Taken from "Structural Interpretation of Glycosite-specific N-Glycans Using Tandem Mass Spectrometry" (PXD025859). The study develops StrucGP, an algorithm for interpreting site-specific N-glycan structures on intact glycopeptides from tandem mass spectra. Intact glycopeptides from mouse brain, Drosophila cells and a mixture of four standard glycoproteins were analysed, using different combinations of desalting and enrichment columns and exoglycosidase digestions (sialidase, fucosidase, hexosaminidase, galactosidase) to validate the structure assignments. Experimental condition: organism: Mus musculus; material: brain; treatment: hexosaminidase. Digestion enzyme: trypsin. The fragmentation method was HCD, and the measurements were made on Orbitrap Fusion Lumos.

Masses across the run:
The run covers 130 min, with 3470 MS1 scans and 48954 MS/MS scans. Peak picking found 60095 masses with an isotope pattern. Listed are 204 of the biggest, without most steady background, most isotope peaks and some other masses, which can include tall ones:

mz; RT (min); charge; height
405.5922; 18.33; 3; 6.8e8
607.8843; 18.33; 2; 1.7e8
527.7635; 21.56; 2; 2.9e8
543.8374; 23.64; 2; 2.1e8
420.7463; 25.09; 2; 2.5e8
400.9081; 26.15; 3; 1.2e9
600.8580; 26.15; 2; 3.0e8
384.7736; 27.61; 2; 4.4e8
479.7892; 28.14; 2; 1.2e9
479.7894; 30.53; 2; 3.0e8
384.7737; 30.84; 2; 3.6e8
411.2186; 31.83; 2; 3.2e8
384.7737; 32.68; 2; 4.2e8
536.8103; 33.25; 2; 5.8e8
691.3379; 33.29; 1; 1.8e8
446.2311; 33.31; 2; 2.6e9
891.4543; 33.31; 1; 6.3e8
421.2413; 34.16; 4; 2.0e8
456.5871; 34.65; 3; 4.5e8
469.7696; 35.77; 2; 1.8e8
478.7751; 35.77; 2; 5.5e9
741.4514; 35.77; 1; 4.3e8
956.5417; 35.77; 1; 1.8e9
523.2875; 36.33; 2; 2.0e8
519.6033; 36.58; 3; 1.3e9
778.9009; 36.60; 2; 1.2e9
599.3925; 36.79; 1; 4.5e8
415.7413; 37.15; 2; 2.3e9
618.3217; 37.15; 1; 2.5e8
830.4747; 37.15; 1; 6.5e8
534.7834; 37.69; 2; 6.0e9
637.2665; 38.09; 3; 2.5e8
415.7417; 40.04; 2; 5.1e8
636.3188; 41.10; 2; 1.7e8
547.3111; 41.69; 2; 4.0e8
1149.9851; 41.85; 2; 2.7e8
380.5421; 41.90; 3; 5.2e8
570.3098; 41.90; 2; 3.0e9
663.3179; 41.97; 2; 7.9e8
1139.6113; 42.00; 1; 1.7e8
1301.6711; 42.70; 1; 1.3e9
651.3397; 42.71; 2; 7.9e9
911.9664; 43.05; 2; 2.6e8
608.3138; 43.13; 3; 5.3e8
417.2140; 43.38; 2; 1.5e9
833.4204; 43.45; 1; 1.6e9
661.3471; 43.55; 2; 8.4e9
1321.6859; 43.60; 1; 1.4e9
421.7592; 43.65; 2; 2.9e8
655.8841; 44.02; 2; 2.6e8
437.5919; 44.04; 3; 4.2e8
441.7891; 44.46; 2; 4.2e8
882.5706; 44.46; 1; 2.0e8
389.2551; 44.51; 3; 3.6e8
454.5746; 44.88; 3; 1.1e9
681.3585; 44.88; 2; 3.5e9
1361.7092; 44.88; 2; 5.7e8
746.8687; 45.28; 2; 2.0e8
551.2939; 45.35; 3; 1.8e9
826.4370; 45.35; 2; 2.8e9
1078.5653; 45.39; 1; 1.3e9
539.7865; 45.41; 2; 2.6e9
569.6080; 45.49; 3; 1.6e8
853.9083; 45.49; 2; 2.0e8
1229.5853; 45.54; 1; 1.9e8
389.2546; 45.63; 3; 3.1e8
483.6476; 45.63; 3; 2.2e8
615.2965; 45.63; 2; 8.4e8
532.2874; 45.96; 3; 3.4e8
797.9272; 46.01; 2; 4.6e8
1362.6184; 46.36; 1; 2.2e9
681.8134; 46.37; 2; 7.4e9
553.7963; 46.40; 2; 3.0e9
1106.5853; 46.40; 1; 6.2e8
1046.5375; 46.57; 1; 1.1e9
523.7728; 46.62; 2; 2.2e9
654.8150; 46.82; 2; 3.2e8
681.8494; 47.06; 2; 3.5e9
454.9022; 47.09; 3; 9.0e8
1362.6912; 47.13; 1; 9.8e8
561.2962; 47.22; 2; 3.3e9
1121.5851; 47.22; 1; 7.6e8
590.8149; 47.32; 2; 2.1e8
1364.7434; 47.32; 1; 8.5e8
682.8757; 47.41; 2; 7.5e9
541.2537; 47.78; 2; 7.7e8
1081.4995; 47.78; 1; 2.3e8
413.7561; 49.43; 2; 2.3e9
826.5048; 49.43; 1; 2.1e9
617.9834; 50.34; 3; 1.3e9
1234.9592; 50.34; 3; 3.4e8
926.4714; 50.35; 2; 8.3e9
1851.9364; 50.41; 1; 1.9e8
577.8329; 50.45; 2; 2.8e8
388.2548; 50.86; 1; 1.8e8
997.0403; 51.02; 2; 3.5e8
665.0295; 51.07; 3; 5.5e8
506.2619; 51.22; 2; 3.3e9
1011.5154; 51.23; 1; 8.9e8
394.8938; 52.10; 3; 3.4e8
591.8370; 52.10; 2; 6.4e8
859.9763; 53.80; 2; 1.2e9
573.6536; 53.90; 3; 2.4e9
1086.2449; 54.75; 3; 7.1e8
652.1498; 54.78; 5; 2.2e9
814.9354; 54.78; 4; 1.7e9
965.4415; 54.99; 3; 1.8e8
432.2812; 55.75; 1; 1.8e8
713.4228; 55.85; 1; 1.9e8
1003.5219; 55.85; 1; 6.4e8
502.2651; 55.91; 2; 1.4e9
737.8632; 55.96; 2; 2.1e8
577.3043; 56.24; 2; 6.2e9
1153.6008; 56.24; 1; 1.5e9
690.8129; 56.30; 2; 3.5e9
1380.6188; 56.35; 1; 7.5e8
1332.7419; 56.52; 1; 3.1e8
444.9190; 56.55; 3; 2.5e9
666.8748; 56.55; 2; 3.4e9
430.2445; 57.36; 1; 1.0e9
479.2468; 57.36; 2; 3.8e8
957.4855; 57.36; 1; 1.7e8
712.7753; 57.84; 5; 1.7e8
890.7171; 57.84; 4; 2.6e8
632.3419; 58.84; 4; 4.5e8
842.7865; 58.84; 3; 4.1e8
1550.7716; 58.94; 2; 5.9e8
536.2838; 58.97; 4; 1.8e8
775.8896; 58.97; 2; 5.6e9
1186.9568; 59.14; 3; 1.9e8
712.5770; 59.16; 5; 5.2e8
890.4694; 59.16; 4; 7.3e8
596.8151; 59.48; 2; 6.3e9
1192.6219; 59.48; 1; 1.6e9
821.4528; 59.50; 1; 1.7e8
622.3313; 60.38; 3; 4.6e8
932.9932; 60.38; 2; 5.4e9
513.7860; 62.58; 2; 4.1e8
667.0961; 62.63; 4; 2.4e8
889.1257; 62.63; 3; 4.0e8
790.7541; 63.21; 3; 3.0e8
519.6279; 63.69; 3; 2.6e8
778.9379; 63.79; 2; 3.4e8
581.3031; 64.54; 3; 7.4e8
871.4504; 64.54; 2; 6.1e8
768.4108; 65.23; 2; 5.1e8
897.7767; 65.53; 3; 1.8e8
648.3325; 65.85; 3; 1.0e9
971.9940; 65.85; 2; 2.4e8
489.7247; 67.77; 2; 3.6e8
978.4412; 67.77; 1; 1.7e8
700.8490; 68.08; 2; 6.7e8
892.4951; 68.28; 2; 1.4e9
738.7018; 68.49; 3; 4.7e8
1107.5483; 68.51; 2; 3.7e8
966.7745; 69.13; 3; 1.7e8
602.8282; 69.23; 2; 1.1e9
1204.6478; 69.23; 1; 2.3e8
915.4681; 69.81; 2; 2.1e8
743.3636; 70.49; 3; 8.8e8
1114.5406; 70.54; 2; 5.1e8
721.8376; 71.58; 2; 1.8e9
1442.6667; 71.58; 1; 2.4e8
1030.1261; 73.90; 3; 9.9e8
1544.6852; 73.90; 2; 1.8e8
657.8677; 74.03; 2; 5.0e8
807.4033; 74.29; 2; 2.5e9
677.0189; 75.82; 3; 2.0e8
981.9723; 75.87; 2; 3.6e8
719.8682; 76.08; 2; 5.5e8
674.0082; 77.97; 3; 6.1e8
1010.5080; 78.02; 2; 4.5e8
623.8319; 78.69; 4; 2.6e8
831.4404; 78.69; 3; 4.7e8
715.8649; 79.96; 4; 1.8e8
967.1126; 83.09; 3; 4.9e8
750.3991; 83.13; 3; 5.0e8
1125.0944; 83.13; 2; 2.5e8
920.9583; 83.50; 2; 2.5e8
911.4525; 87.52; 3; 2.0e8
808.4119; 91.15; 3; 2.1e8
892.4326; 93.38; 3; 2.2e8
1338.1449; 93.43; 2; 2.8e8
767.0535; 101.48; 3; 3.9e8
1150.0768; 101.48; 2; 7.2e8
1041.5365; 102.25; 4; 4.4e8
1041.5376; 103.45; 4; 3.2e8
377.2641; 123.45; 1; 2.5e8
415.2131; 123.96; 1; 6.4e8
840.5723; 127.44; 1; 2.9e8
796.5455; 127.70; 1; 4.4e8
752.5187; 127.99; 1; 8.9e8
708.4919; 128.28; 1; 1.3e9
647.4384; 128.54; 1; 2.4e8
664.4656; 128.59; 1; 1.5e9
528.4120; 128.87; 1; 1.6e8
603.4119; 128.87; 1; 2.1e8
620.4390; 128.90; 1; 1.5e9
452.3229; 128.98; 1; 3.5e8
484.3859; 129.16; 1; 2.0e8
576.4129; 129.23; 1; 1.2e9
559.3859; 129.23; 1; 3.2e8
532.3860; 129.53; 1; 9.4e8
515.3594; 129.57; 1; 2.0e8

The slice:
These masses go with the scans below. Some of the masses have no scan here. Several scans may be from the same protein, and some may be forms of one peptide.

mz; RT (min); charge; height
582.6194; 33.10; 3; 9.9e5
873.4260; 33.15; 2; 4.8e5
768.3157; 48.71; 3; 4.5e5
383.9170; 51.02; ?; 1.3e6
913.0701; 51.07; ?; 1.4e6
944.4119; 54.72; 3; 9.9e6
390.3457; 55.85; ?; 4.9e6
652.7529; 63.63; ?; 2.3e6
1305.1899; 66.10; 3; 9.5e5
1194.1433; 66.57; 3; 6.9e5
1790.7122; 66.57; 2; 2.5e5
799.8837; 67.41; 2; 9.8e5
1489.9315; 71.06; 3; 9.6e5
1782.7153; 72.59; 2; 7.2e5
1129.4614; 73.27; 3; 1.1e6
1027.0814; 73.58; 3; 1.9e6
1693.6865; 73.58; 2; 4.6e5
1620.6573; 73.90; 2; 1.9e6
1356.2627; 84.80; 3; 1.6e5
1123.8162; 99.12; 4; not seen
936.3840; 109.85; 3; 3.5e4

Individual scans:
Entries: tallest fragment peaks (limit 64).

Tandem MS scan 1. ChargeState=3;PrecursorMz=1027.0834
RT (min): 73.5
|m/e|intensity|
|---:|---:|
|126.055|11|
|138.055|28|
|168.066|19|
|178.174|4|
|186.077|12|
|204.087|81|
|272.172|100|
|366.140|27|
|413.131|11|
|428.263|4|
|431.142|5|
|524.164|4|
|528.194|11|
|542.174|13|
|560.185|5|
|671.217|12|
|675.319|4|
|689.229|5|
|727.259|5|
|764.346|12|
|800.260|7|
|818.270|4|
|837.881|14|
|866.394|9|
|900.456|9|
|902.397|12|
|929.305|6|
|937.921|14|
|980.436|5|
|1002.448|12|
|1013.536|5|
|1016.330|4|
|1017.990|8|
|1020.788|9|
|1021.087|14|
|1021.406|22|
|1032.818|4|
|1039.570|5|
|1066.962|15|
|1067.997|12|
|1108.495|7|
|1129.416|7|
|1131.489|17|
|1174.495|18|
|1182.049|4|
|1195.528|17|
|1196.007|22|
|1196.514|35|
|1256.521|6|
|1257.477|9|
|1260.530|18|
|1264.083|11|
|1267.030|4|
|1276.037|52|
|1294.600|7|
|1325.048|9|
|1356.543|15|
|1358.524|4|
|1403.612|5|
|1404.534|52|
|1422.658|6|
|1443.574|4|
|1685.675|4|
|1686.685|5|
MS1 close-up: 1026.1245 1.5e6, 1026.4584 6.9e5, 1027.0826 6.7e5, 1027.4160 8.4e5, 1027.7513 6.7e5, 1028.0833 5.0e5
Peptide candidates: {"DEGDYFC(cam)ELQVSGANPMSSN(HexNAc2Hex2)K via the M+1 peak": "90%"}
Peak identities:
ion	m/z
oxonium HexNAc fragment	138.055
oxonium HexNAc-2H2O	168.066
oxonium HexNAc-H2O	186.077
oxonium HexNAc	204.087
oxonium HexHexNAc	366.140
oxonium Hex2HexNAc	528.194
b6	727.259
b8	1016.330
b9	1129.416
Y0++	1174.495
b10	1257.477
Y1++	1276.037
b11	1356.543
b12	1443.574
b15	1685.675
b15 isotope	1686.685

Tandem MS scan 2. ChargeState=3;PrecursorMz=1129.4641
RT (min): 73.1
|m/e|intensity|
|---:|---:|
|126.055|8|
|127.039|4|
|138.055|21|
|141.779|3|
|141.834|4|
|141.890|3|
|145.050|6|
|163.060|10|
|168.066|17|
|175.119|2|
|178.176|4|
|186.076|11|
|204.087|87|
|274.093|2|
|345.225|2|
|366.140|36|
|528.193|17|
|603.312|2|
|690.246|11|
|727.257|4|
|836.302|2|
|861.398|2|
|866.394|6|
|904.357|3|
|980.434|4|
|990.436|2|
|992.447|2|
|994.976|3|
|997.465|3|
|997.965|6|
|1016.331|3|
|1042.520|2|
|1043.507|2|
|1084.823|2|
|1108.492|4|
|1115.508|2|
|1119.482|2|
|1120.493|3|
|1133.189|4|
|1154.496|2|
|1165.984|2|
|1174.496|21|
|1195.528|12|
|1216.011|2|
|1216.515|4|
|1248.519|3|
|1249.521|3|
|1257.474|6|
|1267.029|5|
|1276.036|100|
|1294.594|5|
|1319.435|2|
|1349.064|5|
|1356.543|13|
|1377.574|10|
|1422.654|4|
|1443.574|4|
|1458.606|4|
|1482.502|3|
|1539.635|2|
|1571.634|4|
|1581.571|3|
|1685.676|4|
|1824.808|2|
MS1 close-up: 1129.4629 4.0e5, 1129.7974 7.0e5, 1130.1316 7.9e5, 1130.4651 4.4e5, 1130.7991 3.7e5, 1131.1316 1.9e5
Peptide candidates: {"DEGDYFC(cam)ELQVSGANPMSSN(HexNAc2Hex3Fuc1)K": "90%"}
Peak identities:
ion	m/z
oxonium HexNAc fragment	138.055
oxonium HexNAc-2H2O	168.066
oxonium HexNAc-H2O	186.076
oxonium HexNAc	204.087
oxonium HexHexNAc	366.140
oxonium Hex2HexNAc	528.193
b6	727.257
y10	992.447
b8	1016.331
Y0++	1174.496
b10	1257.474
Y1++	1276.036
Y1+Fuc++	1349.064
b11	1356.543
Y2++	1377.574
b12	1443.574
Y3++	1458.606
Y4++	1539.635
b14	1571.634
b15	1685.676

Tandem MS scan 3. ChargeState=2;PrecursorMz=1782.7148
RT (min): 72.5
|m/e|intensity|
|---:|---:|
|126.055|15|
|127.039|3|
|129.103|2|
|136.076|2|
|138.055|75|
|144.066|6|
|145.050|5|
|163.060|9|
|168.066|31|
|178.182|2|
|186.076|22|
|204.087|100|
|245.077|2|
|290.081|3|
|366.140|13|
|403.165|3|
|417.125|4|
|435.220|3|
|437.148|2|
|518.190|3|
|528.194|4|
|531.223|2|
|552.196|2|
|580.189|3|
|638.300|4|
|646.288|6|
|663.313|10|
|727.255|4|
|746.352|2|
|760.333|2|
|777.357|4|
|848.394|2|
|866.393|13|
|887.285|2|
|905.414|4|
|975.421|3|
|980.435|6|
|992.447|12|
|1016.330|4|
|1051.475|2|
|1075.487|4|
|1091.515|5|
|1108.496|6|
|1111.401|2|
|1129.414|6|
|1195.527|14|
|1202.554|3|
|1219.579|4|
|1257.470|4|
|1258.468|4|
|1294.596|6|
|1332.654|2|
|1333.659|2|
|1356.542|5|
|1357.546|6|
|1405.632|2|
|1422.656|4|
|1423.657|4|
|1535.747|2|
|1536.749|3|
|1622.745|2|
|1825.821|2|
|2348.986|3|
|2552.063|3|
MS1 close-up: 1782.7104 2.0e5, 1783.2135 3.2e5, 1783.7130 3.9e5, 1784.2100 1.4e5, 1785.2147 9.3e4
Peptide candidates: unidentified

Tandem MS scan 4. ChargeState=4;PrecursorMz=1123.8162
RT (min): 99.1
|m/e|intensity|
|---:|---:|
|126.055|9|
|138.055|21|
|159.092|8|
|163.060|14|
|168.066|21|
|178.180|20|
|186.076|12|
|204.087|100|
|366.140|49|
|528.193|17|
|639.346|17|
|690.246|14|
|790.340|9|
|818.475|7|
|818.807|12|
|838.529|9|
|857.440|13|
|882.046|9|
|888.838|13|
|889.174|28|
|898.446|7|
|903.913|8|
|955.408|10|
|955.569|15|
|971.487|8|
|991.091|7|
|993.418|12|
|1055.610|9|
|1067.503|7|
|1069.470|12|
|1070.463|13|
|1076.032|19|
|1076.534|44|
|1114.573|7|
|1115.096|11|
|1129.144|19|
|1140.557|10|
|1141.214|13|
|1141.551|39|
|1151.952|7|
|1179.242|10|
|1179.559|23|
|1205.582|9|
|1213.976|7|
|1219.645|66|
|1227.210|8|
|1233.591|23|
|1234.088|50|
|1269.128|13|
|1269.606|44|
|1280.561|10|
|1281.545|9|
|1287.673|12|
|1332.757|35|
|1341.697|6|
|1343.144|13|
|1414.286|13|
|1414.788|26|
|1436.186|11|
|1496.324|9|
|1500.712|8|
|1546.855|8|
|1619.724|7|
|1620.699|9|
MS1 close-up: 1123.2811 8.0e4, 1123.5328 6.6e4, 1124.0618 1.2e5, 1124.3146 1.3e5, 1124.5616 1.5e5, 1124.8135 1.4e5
Peptide candidates: {"TNFTYYPNPVFEAFSPSGILELKPGTPIILK, glycosylated (about 1038 Da of glycan, composition uncertain)": "90%"}
Peak identities:
ion	m/z
oxonium HexNAc fragment	138.055
oxonium HexNAc-2H2O	168.066
oxonium HexNAc-H2O	186.076
oxonium HexNAc	204.087
oxonium HexHexNAc	366.140
oxonium Hex2HexNAc	528.193
b6	790.340
y23+++	818.475
y23+++ isotope	818.807
y17++	882.046
y25+++	888.838
y25+++ isotope	889.174
y18++	955.569
y19++	991.091
y20++	1055.610
y21++	1129.144
Y0+++	1151.952
b10-H2O	1179.559
Y1+++	1219.645
y23++	1227.210
y25++	1332.757
y26++	1414.286
y26++ isotope	1414.788

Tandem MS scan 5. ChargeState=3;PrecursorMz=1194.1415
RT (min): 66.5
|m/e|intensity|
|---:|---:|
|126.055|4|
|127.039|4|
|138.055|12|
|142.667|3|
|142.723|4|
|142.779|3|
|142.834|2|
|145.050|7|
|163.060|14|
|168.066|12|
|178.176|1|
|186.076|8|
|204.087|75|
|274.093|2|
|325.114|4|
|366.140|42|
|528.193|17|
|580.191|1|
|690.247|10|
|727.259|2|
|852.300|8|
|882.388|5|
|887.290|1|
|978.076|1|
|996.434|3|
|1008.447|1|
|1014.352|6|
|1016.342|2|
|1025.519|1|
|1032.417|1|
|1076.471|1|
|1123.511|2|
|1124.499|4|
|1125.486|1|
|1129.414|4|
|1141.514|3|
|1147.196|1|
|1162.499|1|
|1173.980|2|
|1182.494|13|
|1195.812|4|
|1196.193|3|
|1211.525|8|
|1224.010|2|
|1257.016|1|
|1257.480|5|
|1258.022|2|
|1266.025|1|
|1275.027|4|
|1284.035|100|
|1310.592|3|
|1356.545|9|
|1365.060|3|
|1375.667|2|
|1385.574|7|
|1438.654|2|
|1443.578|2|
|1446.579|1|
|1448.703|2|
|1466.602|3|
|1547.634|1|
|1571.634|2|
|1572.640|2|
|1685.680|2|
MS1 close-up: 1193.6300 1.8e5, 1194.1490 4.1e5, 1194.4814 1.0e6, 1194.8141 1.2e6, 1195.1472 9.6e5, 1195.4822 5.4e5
Peptide candidates: {"DEGDYFC(cam)ELQVSGANPM(ox)SSN(HexNAc2Hex5)K": "90%"}
Peak identities:
ion	m/z
oxonium HexNAc fragment	138.055
oxonium HexNAc-2H2O	168.066
oxonium HexNAc-H2O	186.076
oxonium HexNAc	204.087
oxonium HexHexNAc	366.140
oxonium Hex2HexNAc	528.193
b5	580.191
b6	727.259
b7	887.290
Y3+++	978.076
y10	1008.447
b8	1016.342
b9	1129.414
Y0++	1182.494
b10	1257.480
Y1++	1284.035
b11	1356.545
Y2++	1385.574
b12	1443.578
Y3++	1466.602
Y4++	1547.634
b14	1571.634
b14 isotope	1572.640
b15	1685.680

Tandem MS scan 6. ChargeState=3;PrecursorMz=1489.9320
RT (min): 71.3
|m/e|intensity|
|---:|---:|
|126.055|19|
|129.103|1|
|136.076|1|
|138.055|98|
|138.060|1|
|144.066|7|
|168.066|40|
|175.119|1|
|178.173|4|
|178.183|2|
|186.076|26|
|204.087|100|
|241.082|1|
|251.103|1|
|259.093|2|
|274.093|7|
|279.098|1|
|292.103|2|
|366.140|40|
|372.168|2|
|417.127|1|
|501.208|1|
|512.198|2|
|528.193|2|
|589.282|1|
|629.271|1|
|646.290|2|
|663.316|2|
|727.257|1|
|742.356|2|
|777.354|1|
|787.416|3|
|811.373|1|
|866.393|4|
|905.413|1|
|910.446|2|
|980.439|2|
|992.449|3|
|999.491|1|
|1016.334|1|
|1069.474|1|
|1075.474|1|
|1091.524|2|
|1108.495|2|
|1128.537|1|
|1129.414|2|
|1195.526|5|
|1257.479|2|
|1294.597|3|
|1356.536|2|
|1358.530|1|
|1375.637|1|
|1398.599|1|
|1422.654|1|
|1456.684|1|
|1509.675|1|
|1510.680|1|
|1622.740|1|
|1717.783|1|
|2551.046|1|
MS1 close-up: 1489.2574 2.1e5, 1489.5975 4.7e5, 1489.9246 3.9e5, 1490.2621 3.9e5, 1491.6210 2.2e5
Peptide candidates: no peptide assigned

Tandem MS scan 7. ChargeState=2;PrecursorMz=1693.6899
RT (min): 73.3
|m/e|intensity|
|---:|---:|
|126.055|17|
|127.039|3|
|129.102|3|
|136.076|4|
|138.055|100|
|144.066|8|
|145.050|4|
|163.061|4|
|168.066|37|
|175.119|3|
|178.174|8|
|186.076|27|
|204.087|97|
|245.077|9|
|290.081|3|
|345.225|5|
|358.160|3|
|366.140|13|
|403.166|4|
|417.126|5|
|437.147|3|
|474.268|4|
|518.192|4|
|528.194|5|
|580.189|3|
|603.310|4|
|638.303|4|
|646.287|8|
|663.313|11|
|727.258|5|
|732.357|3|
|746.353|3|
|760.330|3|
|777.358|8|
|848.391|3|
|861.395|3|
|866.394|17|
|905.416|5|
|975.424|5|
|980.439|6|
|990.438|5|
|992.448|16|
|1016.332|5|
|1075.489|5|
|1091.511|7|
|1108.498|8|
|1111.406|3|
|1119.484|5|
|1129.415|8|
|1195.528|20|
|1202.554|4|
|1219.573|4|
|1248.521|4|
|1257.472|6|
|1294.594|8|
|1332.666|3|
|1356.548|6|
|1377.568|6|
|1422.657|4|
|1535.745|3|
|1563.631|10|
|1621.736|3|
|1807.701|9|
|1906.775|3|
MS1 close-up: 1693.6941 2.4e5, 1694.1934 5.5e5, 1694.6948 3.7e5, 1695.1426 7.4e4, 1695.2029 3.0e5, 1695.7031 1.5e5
Peptide candidates: unidentified

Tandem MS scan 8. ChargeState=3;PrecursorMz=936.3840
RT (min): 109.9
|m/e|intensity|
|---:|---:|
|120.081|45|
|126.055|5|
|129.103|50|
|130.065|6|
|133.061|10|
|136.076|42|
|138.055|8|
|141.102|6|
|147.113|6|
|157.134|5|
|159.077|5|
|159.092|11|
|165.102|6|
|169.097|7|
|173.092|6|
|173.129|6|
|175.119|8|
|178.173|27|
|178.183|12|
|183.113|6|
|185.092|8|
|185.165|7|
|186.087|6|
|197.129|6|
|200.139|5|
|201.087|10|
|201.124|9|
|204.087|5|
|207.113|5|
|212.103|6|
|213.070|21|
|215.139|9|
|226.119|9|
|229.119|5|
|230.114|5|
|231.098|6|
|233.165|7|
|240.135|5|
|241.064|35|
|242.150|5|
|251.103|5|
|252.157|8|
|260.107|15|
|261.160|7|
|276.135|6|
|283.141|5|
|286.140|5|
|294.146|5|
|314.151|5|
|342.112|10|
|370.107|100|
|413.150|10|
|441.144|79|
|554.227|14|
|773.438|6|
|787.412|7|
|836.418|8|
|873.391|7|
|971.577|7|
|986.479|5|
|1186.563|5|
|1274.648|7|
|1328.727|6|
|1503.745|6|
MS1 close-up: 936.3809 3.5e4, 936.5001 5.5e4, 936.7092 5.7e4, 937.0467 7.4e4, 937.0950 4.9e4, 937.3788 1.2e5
Peptide candidates: no peptide assigned

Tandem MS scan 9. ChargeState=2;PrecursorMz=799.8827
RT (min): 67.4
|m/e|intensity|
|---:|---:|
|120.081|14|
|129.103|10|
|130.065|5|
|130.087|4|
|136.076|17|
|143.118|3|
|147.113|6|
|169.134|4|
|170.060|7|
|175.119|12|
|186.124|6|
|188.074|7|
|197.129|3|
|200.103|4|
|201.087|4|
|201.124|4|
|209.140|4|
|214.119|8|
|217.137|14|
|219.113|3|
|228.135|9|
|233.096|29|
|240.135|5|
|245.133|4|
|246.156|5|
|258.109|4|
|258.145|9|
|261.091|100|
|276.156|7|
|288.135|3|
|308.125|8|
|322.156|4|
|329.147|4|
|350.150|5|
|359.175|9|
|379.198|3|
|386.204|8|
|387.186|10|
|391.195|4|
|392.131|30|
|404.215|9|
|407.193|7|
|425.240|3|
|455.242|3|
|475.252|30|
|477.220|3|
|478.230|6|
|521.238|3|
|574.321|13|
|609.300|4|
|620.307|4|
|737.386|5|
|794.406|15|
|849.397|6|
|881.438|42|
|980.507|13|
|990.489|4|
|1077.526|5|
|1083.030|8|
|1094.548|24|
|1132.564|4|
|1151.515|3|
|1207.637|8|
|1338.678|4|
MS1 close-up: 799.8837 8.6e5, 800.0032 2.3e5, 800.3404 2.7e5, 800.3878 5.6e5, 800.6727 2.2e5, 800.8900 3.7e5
Peptide candidates: {"MEMINVSGYVAQEK": "99%"}
Peak identities:
ion	m/z
y1-H2O	129.103
y1-NH3	130.087
Imm-Y	136.076
y1	147.113
internal-NV-CO	186.124
internal-AQ	200.103
internal-NV	214.119
internal-MI-CO	217.137
internal-IN	228.135
a2	233.096
internal-MI	245.133
internal-QE	258.109
y2-H2O	258.145
b2	261.091
y2	276.156
internal-SGY	308.125
internal-AQE	329.147
internal-MIN	359.175
y3-H2O	386.204
y3-NH3	387.186
b3	392.131
y3	404.215
internal-VSGY	407.193
y4	475.252
y5	574.321
y6	737.386
y7	794.406
y8	881.438
y9	980.507
y10-NH3	1077.526
y10	1094.548
y11	1207.637
y12	1338.678

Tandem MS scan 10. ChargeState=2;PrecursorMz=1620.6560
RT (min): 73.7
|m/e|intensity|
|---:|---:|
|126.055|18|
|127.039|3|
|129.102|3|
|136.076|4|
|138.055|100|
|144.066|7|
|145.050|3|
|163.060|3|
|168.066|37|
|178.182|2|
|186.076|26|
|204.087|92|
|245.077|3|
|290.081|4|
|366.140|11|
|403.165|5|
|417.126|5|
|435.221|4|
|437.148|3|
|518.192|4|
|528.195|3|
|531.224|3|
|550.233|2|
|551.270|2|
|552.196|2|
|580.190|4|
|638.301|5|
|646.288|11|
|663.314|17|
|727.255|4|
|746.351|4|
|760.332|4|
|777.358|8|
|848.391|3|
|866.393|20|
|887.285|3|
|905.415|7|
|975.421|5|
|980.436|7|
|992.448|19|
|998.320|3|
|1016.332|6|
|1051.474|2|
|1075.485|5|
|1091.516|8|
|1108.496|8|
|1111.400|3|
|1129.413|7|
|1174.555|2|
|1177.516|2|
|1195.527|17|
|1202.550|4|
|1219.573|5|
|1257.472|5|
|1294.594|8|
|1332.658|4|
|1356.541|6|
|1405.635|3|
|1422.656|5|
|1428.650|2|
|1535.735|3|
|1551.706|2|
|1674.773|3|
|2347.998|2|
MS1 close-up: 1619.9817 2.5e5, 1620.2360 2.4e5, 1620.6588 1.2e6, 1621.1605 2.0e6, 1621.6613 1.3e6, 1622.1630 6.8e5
Peptide candidates: {"VSGANPMSSNK carrying about 2148 Da of N-glycan of unsettled composition, taking the precursor as the M+1 isotope peak": "90%"}
Peak identities:
ion	m/z
y1-H2O	129.102
oxonium HexNAc fragment	138.055
oxonium HexNAc fragment	144.066
oxonium HexNAc-2H2O	168.066
oxonium HexNAc-H2O	186.076
oxonium HexNAc	204.087
oxonium HexHexNAc	366.140
internal-PMSS	403.165
y4	435.221
oxonium Hex2HexNAc	528.195
y6-NH3	646.288
y6	663.314
y7-NH3	760.332
y7	777.358
y8	848.391
y9	905.415
y10-NH3	975.421
y10	992.448
Y0	1091.516
Y1	1294.594

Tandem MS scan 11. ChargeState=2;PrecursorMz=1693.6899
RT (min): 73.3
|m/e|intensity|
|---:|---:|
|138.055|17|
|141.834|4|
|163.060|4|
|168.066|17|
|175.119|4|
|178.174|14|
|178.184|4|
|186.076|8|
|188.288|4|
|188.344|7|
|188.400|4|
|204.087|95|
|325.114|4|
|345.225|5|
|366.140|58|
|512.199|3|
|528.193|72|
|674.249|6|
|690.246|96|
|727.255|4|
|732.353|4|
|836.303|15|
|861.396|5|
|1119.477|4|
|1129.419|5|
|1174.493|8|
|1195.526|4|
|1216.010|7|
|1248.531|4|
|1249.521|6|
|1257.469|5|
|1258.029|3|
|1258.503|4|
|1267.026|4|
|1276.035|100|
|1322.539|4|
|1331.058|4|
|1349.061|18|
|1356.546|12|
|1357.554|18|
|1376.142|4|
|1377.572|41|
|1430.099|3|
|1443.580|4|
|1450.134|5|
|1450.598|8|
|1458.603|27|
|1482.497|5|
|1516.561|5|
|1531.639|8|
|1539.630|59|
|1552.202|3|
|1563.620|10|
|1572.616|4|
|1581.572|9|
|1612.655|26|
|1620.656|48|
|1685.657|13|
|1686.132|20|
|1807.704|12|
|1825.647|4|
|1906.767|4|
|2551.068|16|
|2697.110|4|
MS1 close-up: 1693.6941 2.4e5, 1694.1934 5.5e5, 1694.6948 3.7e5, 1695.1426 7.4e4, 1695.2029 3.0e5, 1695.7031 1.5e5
Peptide candidates: {"DEGDYFC(cam)ELQVSGANPMSSN(HexNAc2Hex3Fuc1)K": "90%"}
Peak identities:
ion	m/z
oxonium HexNAc fragment	138.055
oxonium HexNAc-2H2O	168.066
oxonium HexNAc-H2O	186.076
oxonium HexNAc	204.087
oxonium HexHexNAc	366.140
oxonium HexHexNAcFuc	512.199
oxonium Hex2HexNAc	528.193
b6	727.255
b9	1129.419
Y0++	1174.493
b10	1257.469
Y1++	1276.035
Y1+Fuc++	1349.061
b11	1356.546
b11 isotope	1357.554
Y2++	1377.572
b12	1443.580
Y2+Fuc++	1450.598
Y3++	1458.603
Y4++	1539.630
Y5++	1620.656
b15	1685.657
Y1	2551.068
Y1+Fuc	2697.110

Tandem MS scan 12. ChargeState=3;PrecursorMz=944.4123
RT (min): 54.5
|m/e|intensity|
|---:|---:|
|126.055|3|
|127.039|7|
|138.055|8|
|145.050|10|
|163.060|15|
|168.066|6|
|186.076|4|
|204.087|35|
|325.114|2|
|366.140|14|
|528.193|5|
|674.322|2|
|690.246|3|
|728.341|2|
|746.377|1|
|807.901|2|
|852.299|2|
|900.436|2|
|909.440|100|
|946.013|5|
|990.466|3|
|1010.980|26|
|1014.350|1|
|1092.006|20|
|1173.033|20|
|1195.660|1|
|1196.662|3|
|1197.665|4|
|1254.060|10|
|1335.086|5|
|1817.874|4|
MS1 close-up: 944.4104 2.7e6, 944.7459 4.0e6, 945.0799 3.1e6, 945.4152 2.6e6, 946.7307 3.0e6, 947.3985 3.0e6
Peptide candidates: unassigned

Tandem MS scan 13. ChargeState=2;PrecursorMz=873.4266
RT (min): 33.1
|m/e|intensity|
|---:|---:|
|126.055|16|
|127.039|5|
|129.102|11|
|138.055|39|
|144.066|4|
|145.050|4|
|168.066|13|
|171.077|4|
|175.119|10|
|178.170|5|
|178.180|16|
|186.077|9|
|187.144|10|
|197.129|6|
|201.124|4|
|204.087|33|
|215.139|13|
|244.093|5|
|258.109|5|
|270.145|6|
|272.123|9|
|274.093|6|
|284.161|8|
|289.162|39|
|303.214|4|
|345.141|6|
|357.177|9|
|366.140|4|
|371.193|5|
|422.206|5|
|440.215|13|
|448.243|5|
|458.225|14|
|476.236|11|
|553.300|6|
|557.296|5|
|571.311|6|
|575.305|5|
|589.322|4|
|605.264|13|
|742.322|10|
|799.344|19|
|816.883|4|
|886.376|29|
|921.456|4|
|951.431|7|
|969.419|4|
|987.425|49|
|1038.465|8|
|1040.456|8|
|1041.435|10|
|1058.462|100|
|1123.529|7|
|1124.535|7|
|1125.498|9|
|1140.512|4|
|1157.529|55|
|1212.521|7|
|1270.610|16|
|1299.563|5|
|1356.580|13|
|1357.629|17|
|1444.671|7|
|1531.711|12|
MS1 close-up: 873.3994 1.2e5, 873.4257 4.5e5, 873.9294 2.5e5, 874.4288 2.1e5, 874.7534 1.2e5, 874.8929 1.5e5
Peptide candidates: {"ITSSSLVATSGHSNDNR": "99%"}
Peak identities:
ion	m/z
y1	175.119
a2	187.144
b2-H2O	197.129
internal-SL	201.124
b2	215.139
b3-H2O	284.161
y2	289.162
b4-H2O	371.193
a5	448.243
b5-H2O	458.225
b5	476.236
b6-H2O	571.311
b6	589.322
y5	605.264
y6	742.322
y7	799.344
y16++	816.883
y8	886.376
y9-H2O	969.419
y9	987.425
y10-H2O	1040.456
y10-NH3	1041.435
y10	1058.462
y11-NH3	1140.512
y11	1157.529
y12	1270.610
y14	1444.671
y15	1531.711

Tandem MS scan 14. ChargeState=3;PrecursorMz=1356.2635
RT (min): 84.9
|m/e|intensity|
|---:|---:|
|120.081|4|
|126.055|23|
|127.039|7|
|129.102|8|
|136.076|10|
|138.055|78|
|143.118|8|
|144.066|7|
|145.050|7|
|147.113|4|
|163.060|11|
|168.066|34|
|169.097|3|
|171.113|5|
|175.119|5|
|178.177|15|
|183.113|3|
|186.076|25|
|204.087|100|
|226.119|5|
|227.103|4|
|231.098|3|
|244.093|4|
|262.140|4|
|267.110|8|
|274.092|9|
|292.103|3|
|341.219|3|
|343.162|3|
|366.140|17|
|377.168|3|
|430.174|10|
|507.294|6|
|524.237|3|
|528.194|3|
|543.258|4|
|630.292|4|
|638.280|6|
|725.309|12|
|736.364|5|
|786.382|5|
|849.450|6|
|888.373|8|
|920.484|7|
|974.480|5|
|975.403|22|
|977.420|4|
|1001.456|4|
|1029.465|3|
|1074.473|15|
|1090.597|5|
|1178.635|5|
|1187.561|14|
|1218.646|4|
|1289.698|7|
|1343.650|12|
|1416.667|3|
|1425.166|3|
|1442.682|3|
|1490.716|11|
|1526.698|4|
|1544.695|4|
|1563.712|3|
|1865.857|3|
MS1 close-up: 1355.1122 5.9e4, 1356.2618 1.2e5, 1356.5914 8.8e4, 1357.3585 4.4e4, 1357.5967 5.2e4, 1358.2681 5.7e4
Peptide candidates: {"EHYLSGVNESGSVFGVIVSYSNFDDK plus an N-glycan near 1216 Da; its composition is open, taking the precursor as the M+1 isotope peak": "90%"}
Peak identities:
ion	m/z
Imm-F	120.081
y1-H2O	129.102
Imm-Y	136.076
oxonium HexNAc fragment	138.055
oxonium HexNAc fragment	144.066
y1	147.113
oxonium HexNAc-2H2O	168.066
oxonium HexNAc-H2O	186.076
oxonium HexNAc	204.087
internal-NE	244.093
y2	262.140
b2	267.110
internal-VNE	343.162
oxonium HexHexNAc	366.140
y3	377.168
b3	430.174
y4	524.237
oxonium Hex2HexNAc	528.194
b4	543.258
b5	630.292
y5	638.280
y6	725.309
b7	786.382
y7	888.373
y8	975.403
b9	1029.465
y9	1074.473
y10	1187.561
y12	1343.650
Y0++	1425.166
y13	1490.716
Y1++	1526.698
b15	1563.712

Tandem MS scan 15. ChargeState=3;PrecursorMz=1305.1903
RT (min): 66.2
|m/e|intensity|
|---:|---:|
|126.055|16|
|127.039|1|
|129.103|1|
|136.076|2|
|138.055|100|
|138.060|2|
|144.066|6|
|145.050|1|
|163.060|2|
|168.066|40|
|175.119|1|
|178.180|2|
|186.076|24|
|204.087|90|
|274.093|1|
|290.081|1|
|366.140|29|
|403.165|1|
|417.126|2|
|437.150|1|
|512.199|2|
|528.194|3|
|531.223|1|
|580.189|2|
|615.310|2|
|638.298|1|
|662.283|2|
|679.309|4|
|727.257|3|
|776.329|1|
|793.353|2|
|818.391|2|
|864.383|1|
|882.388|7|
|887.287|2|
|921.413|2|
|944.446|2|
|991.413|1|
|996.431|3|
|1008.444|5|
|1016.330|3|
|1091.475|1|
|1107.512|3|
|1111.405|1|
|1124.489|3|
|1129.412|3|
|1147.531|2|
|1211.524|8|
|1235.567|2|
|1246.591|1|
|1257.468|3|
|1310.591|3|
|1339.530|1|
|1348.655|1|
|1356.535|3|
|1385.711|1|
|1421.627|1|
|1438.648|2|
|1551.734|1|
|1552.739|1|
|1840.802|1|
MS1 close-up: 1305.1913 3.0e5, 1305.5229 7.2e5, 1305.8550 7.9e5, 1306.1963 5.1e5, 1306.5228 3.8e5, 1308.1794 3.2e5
Peptide candidates: no confident match

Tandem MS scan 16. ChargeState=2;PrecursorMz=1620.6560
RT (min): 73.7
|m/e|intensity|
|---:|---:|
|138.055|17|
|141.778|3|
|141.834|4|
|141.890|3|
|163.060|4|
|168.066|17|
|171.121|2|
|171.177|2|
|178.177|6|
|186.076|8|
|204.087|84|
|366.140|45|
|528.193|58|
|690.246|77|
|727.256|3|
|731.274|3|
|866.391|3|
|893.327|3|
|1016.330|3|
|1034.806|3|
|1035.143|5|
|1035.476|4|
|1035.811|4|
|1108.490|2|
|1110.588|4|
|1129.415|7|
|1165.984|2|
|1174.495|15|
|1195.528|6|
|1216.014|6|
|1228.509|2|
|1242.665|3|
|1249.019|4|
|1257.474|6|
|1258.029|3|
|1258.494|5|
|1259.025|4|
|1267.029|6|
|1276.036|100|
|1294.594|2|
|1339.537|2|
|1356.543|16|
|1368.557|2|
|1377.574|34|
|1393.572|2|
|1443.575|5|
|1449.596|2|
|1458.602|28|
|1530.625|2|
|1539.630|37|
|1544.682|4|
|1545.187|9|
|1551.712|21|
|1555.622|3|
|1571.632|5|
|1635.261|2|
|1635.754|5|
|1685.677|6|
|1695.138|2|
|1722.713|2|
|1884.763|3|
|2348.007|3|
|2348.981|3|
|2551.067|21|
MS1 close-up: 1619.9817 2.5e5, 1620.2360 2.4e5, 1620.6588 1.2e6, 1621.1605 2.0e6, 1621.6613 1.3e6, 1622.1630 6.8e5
Peptide candidates: {"DEGDYFC(cam)ELQVSGANPMSSN(HexNAc2Hex3)K": "90%"}
Peak identities:
ion	m/z
oxonium HexNAc fragment	138.055
oxonium HexNAc-2H2O	168.066
oxonium HexNAc-H2O	186.076
oxonium HexNAc	204.087
oxonium HexHexNAc	366.140
oxonium Hex2HexNAc	528.193
b6	727.256
b8	1016.330
b9	1129.415
Y0++	1174.495
b10	1257.474
Y1++	1276.036
b11	1356.543
Y2++	1377.574
b12	1443.575
Y3++	1458.602
Y4++	1539.630
b14	1571.632
b15	1685.677
Y1	2551.067

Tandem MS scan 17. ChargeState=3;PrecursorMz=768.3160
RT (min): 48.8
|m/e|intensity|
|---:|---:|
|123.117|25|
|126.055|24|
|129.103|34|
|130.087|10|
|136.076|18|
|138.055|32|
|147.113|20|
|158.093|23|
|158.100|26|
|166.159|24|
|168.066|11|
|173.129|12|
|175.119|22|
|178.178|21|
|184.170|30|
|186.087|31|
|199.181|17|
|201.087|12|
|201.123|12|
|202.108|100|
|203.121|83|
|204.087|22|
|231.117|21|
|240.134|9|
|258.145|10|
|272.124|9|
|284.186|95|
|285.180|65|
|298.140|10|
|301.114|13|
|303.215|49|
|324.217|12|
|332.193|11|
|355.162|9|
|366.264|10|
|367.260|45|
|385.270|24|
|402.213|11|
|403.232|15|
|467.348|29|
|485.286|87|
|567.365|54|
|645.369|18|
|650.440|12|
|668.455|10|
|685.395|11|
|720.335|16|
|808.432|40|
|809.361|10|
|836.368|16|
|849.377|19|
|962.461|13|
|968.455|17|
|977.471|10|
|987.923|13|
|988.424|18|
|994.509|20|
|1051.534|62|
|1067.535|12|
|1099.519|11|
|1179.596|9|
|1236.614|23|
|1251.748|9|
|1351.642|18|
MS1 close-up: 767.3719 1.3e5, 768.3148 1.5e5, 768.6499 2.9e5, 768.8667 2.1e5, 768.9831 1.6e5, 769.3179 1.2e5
Peptide candidates: {"MVSSEGSTES(ph)EHLEGMEAGQK": "40%", "MVSSEGS(ph)TESEHLEGMEAGQK": "30%", "MVSSEGST(ph)ESEHLEGMEAGQK": "20%", "anything else": "10%"}
Peak identities under the best match:
ion	m/z
y1-H2O	129.103
y1-NH3	130.087
y1	147.113
a2	203.121
b2	231.117
y2-NH3	258.145
y3	332.193
y4	403.232
y7	720.335
y16-H3PO4++	836.368
y8	849.377
y9	962.461
y19-H3PO4++	987.923
y19-H3PO4++ isotope	988.424
y10	1099.519

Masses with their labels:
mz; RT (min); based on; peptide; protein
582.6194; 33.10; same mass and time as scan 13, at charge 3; ITSSSLVATSGHSNDNR; Dmxl2
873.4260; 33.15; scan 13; ITSSSLVATSGHSNDNR; Dmxl2
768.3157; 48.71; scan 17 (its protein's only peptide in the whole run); MVSSEGSTES(ph)EHLEGMEAGQK (site uncertain); Ppfia2 (rests on one peptide)
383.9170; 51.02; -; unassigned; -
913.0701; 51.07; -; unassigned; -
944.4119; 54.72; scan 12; unassigned; -
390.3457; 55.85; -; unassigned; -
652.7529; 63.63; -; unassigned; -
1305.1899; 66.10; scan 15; unassigned; -
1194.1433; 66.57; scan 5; DEGDYFC(cam)ELQVSGANPM(ox)SSN(HexNAc2Hex5)K; Thy1
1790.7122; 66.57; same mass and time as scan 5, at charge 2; DEGDYFC(cam)ELQVSGANPM(ox)SSN(HexNAc2Hex5)K; Thy1
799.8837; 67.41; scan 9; MEMINVSGYVAQEK; Lonp1
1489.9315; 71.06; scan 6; unassigned; -
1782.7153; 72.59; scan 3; unassigned; -
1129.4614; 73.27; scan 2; DEGDYFC(cam)ELQVSGANPMSSN(HexNAc2Hex3Fuc1)K; Thy1
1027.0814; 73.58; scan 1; DEGDYFC(cam)ELQVSGANPMSSN(HexNAc2Hex2)K via the M+1 peak; Thy1
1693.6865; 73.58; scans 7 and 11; DEGDYFC(cam)ELQVSGANPMSSN(HexNAc2Hex3Fuc1)K; Thy1
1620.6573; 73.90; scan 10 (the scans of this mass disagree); VSGANPMSSNK carrying about 2148 Da of N-glycan of unsettled composition, taking the precursor as the M+1 isotope peak; Thy1
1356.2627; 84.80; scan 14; EHYLSGVNESGSVFGVIVSYSNFDDK carrying about 1216 Da of N-glycan of unsettled composition, taking the precursor as the M+1 isotope peak; Plxna4
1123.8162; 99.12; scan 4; TNFTYYPNPVFEAFSPSGILELKPGTPIILK carrying about 1038 Da of N-glycan of unsettled composition; Plxna4
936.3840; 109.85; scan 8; unassigned; -

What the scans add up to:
- Scans 1, 2, 5, 10, 11 and 16: 2 peptides of Thy-1 membrane glycoprotein (Thy1, P01831). These scans cover residues 99-119 of its 162 residues.
- Scans 4 and 14: 2 peptides of Plexin-A4 (Plxna4, Q80UG2). These scans cover residues 156-181 and 1133-1163 of its 1893 residues.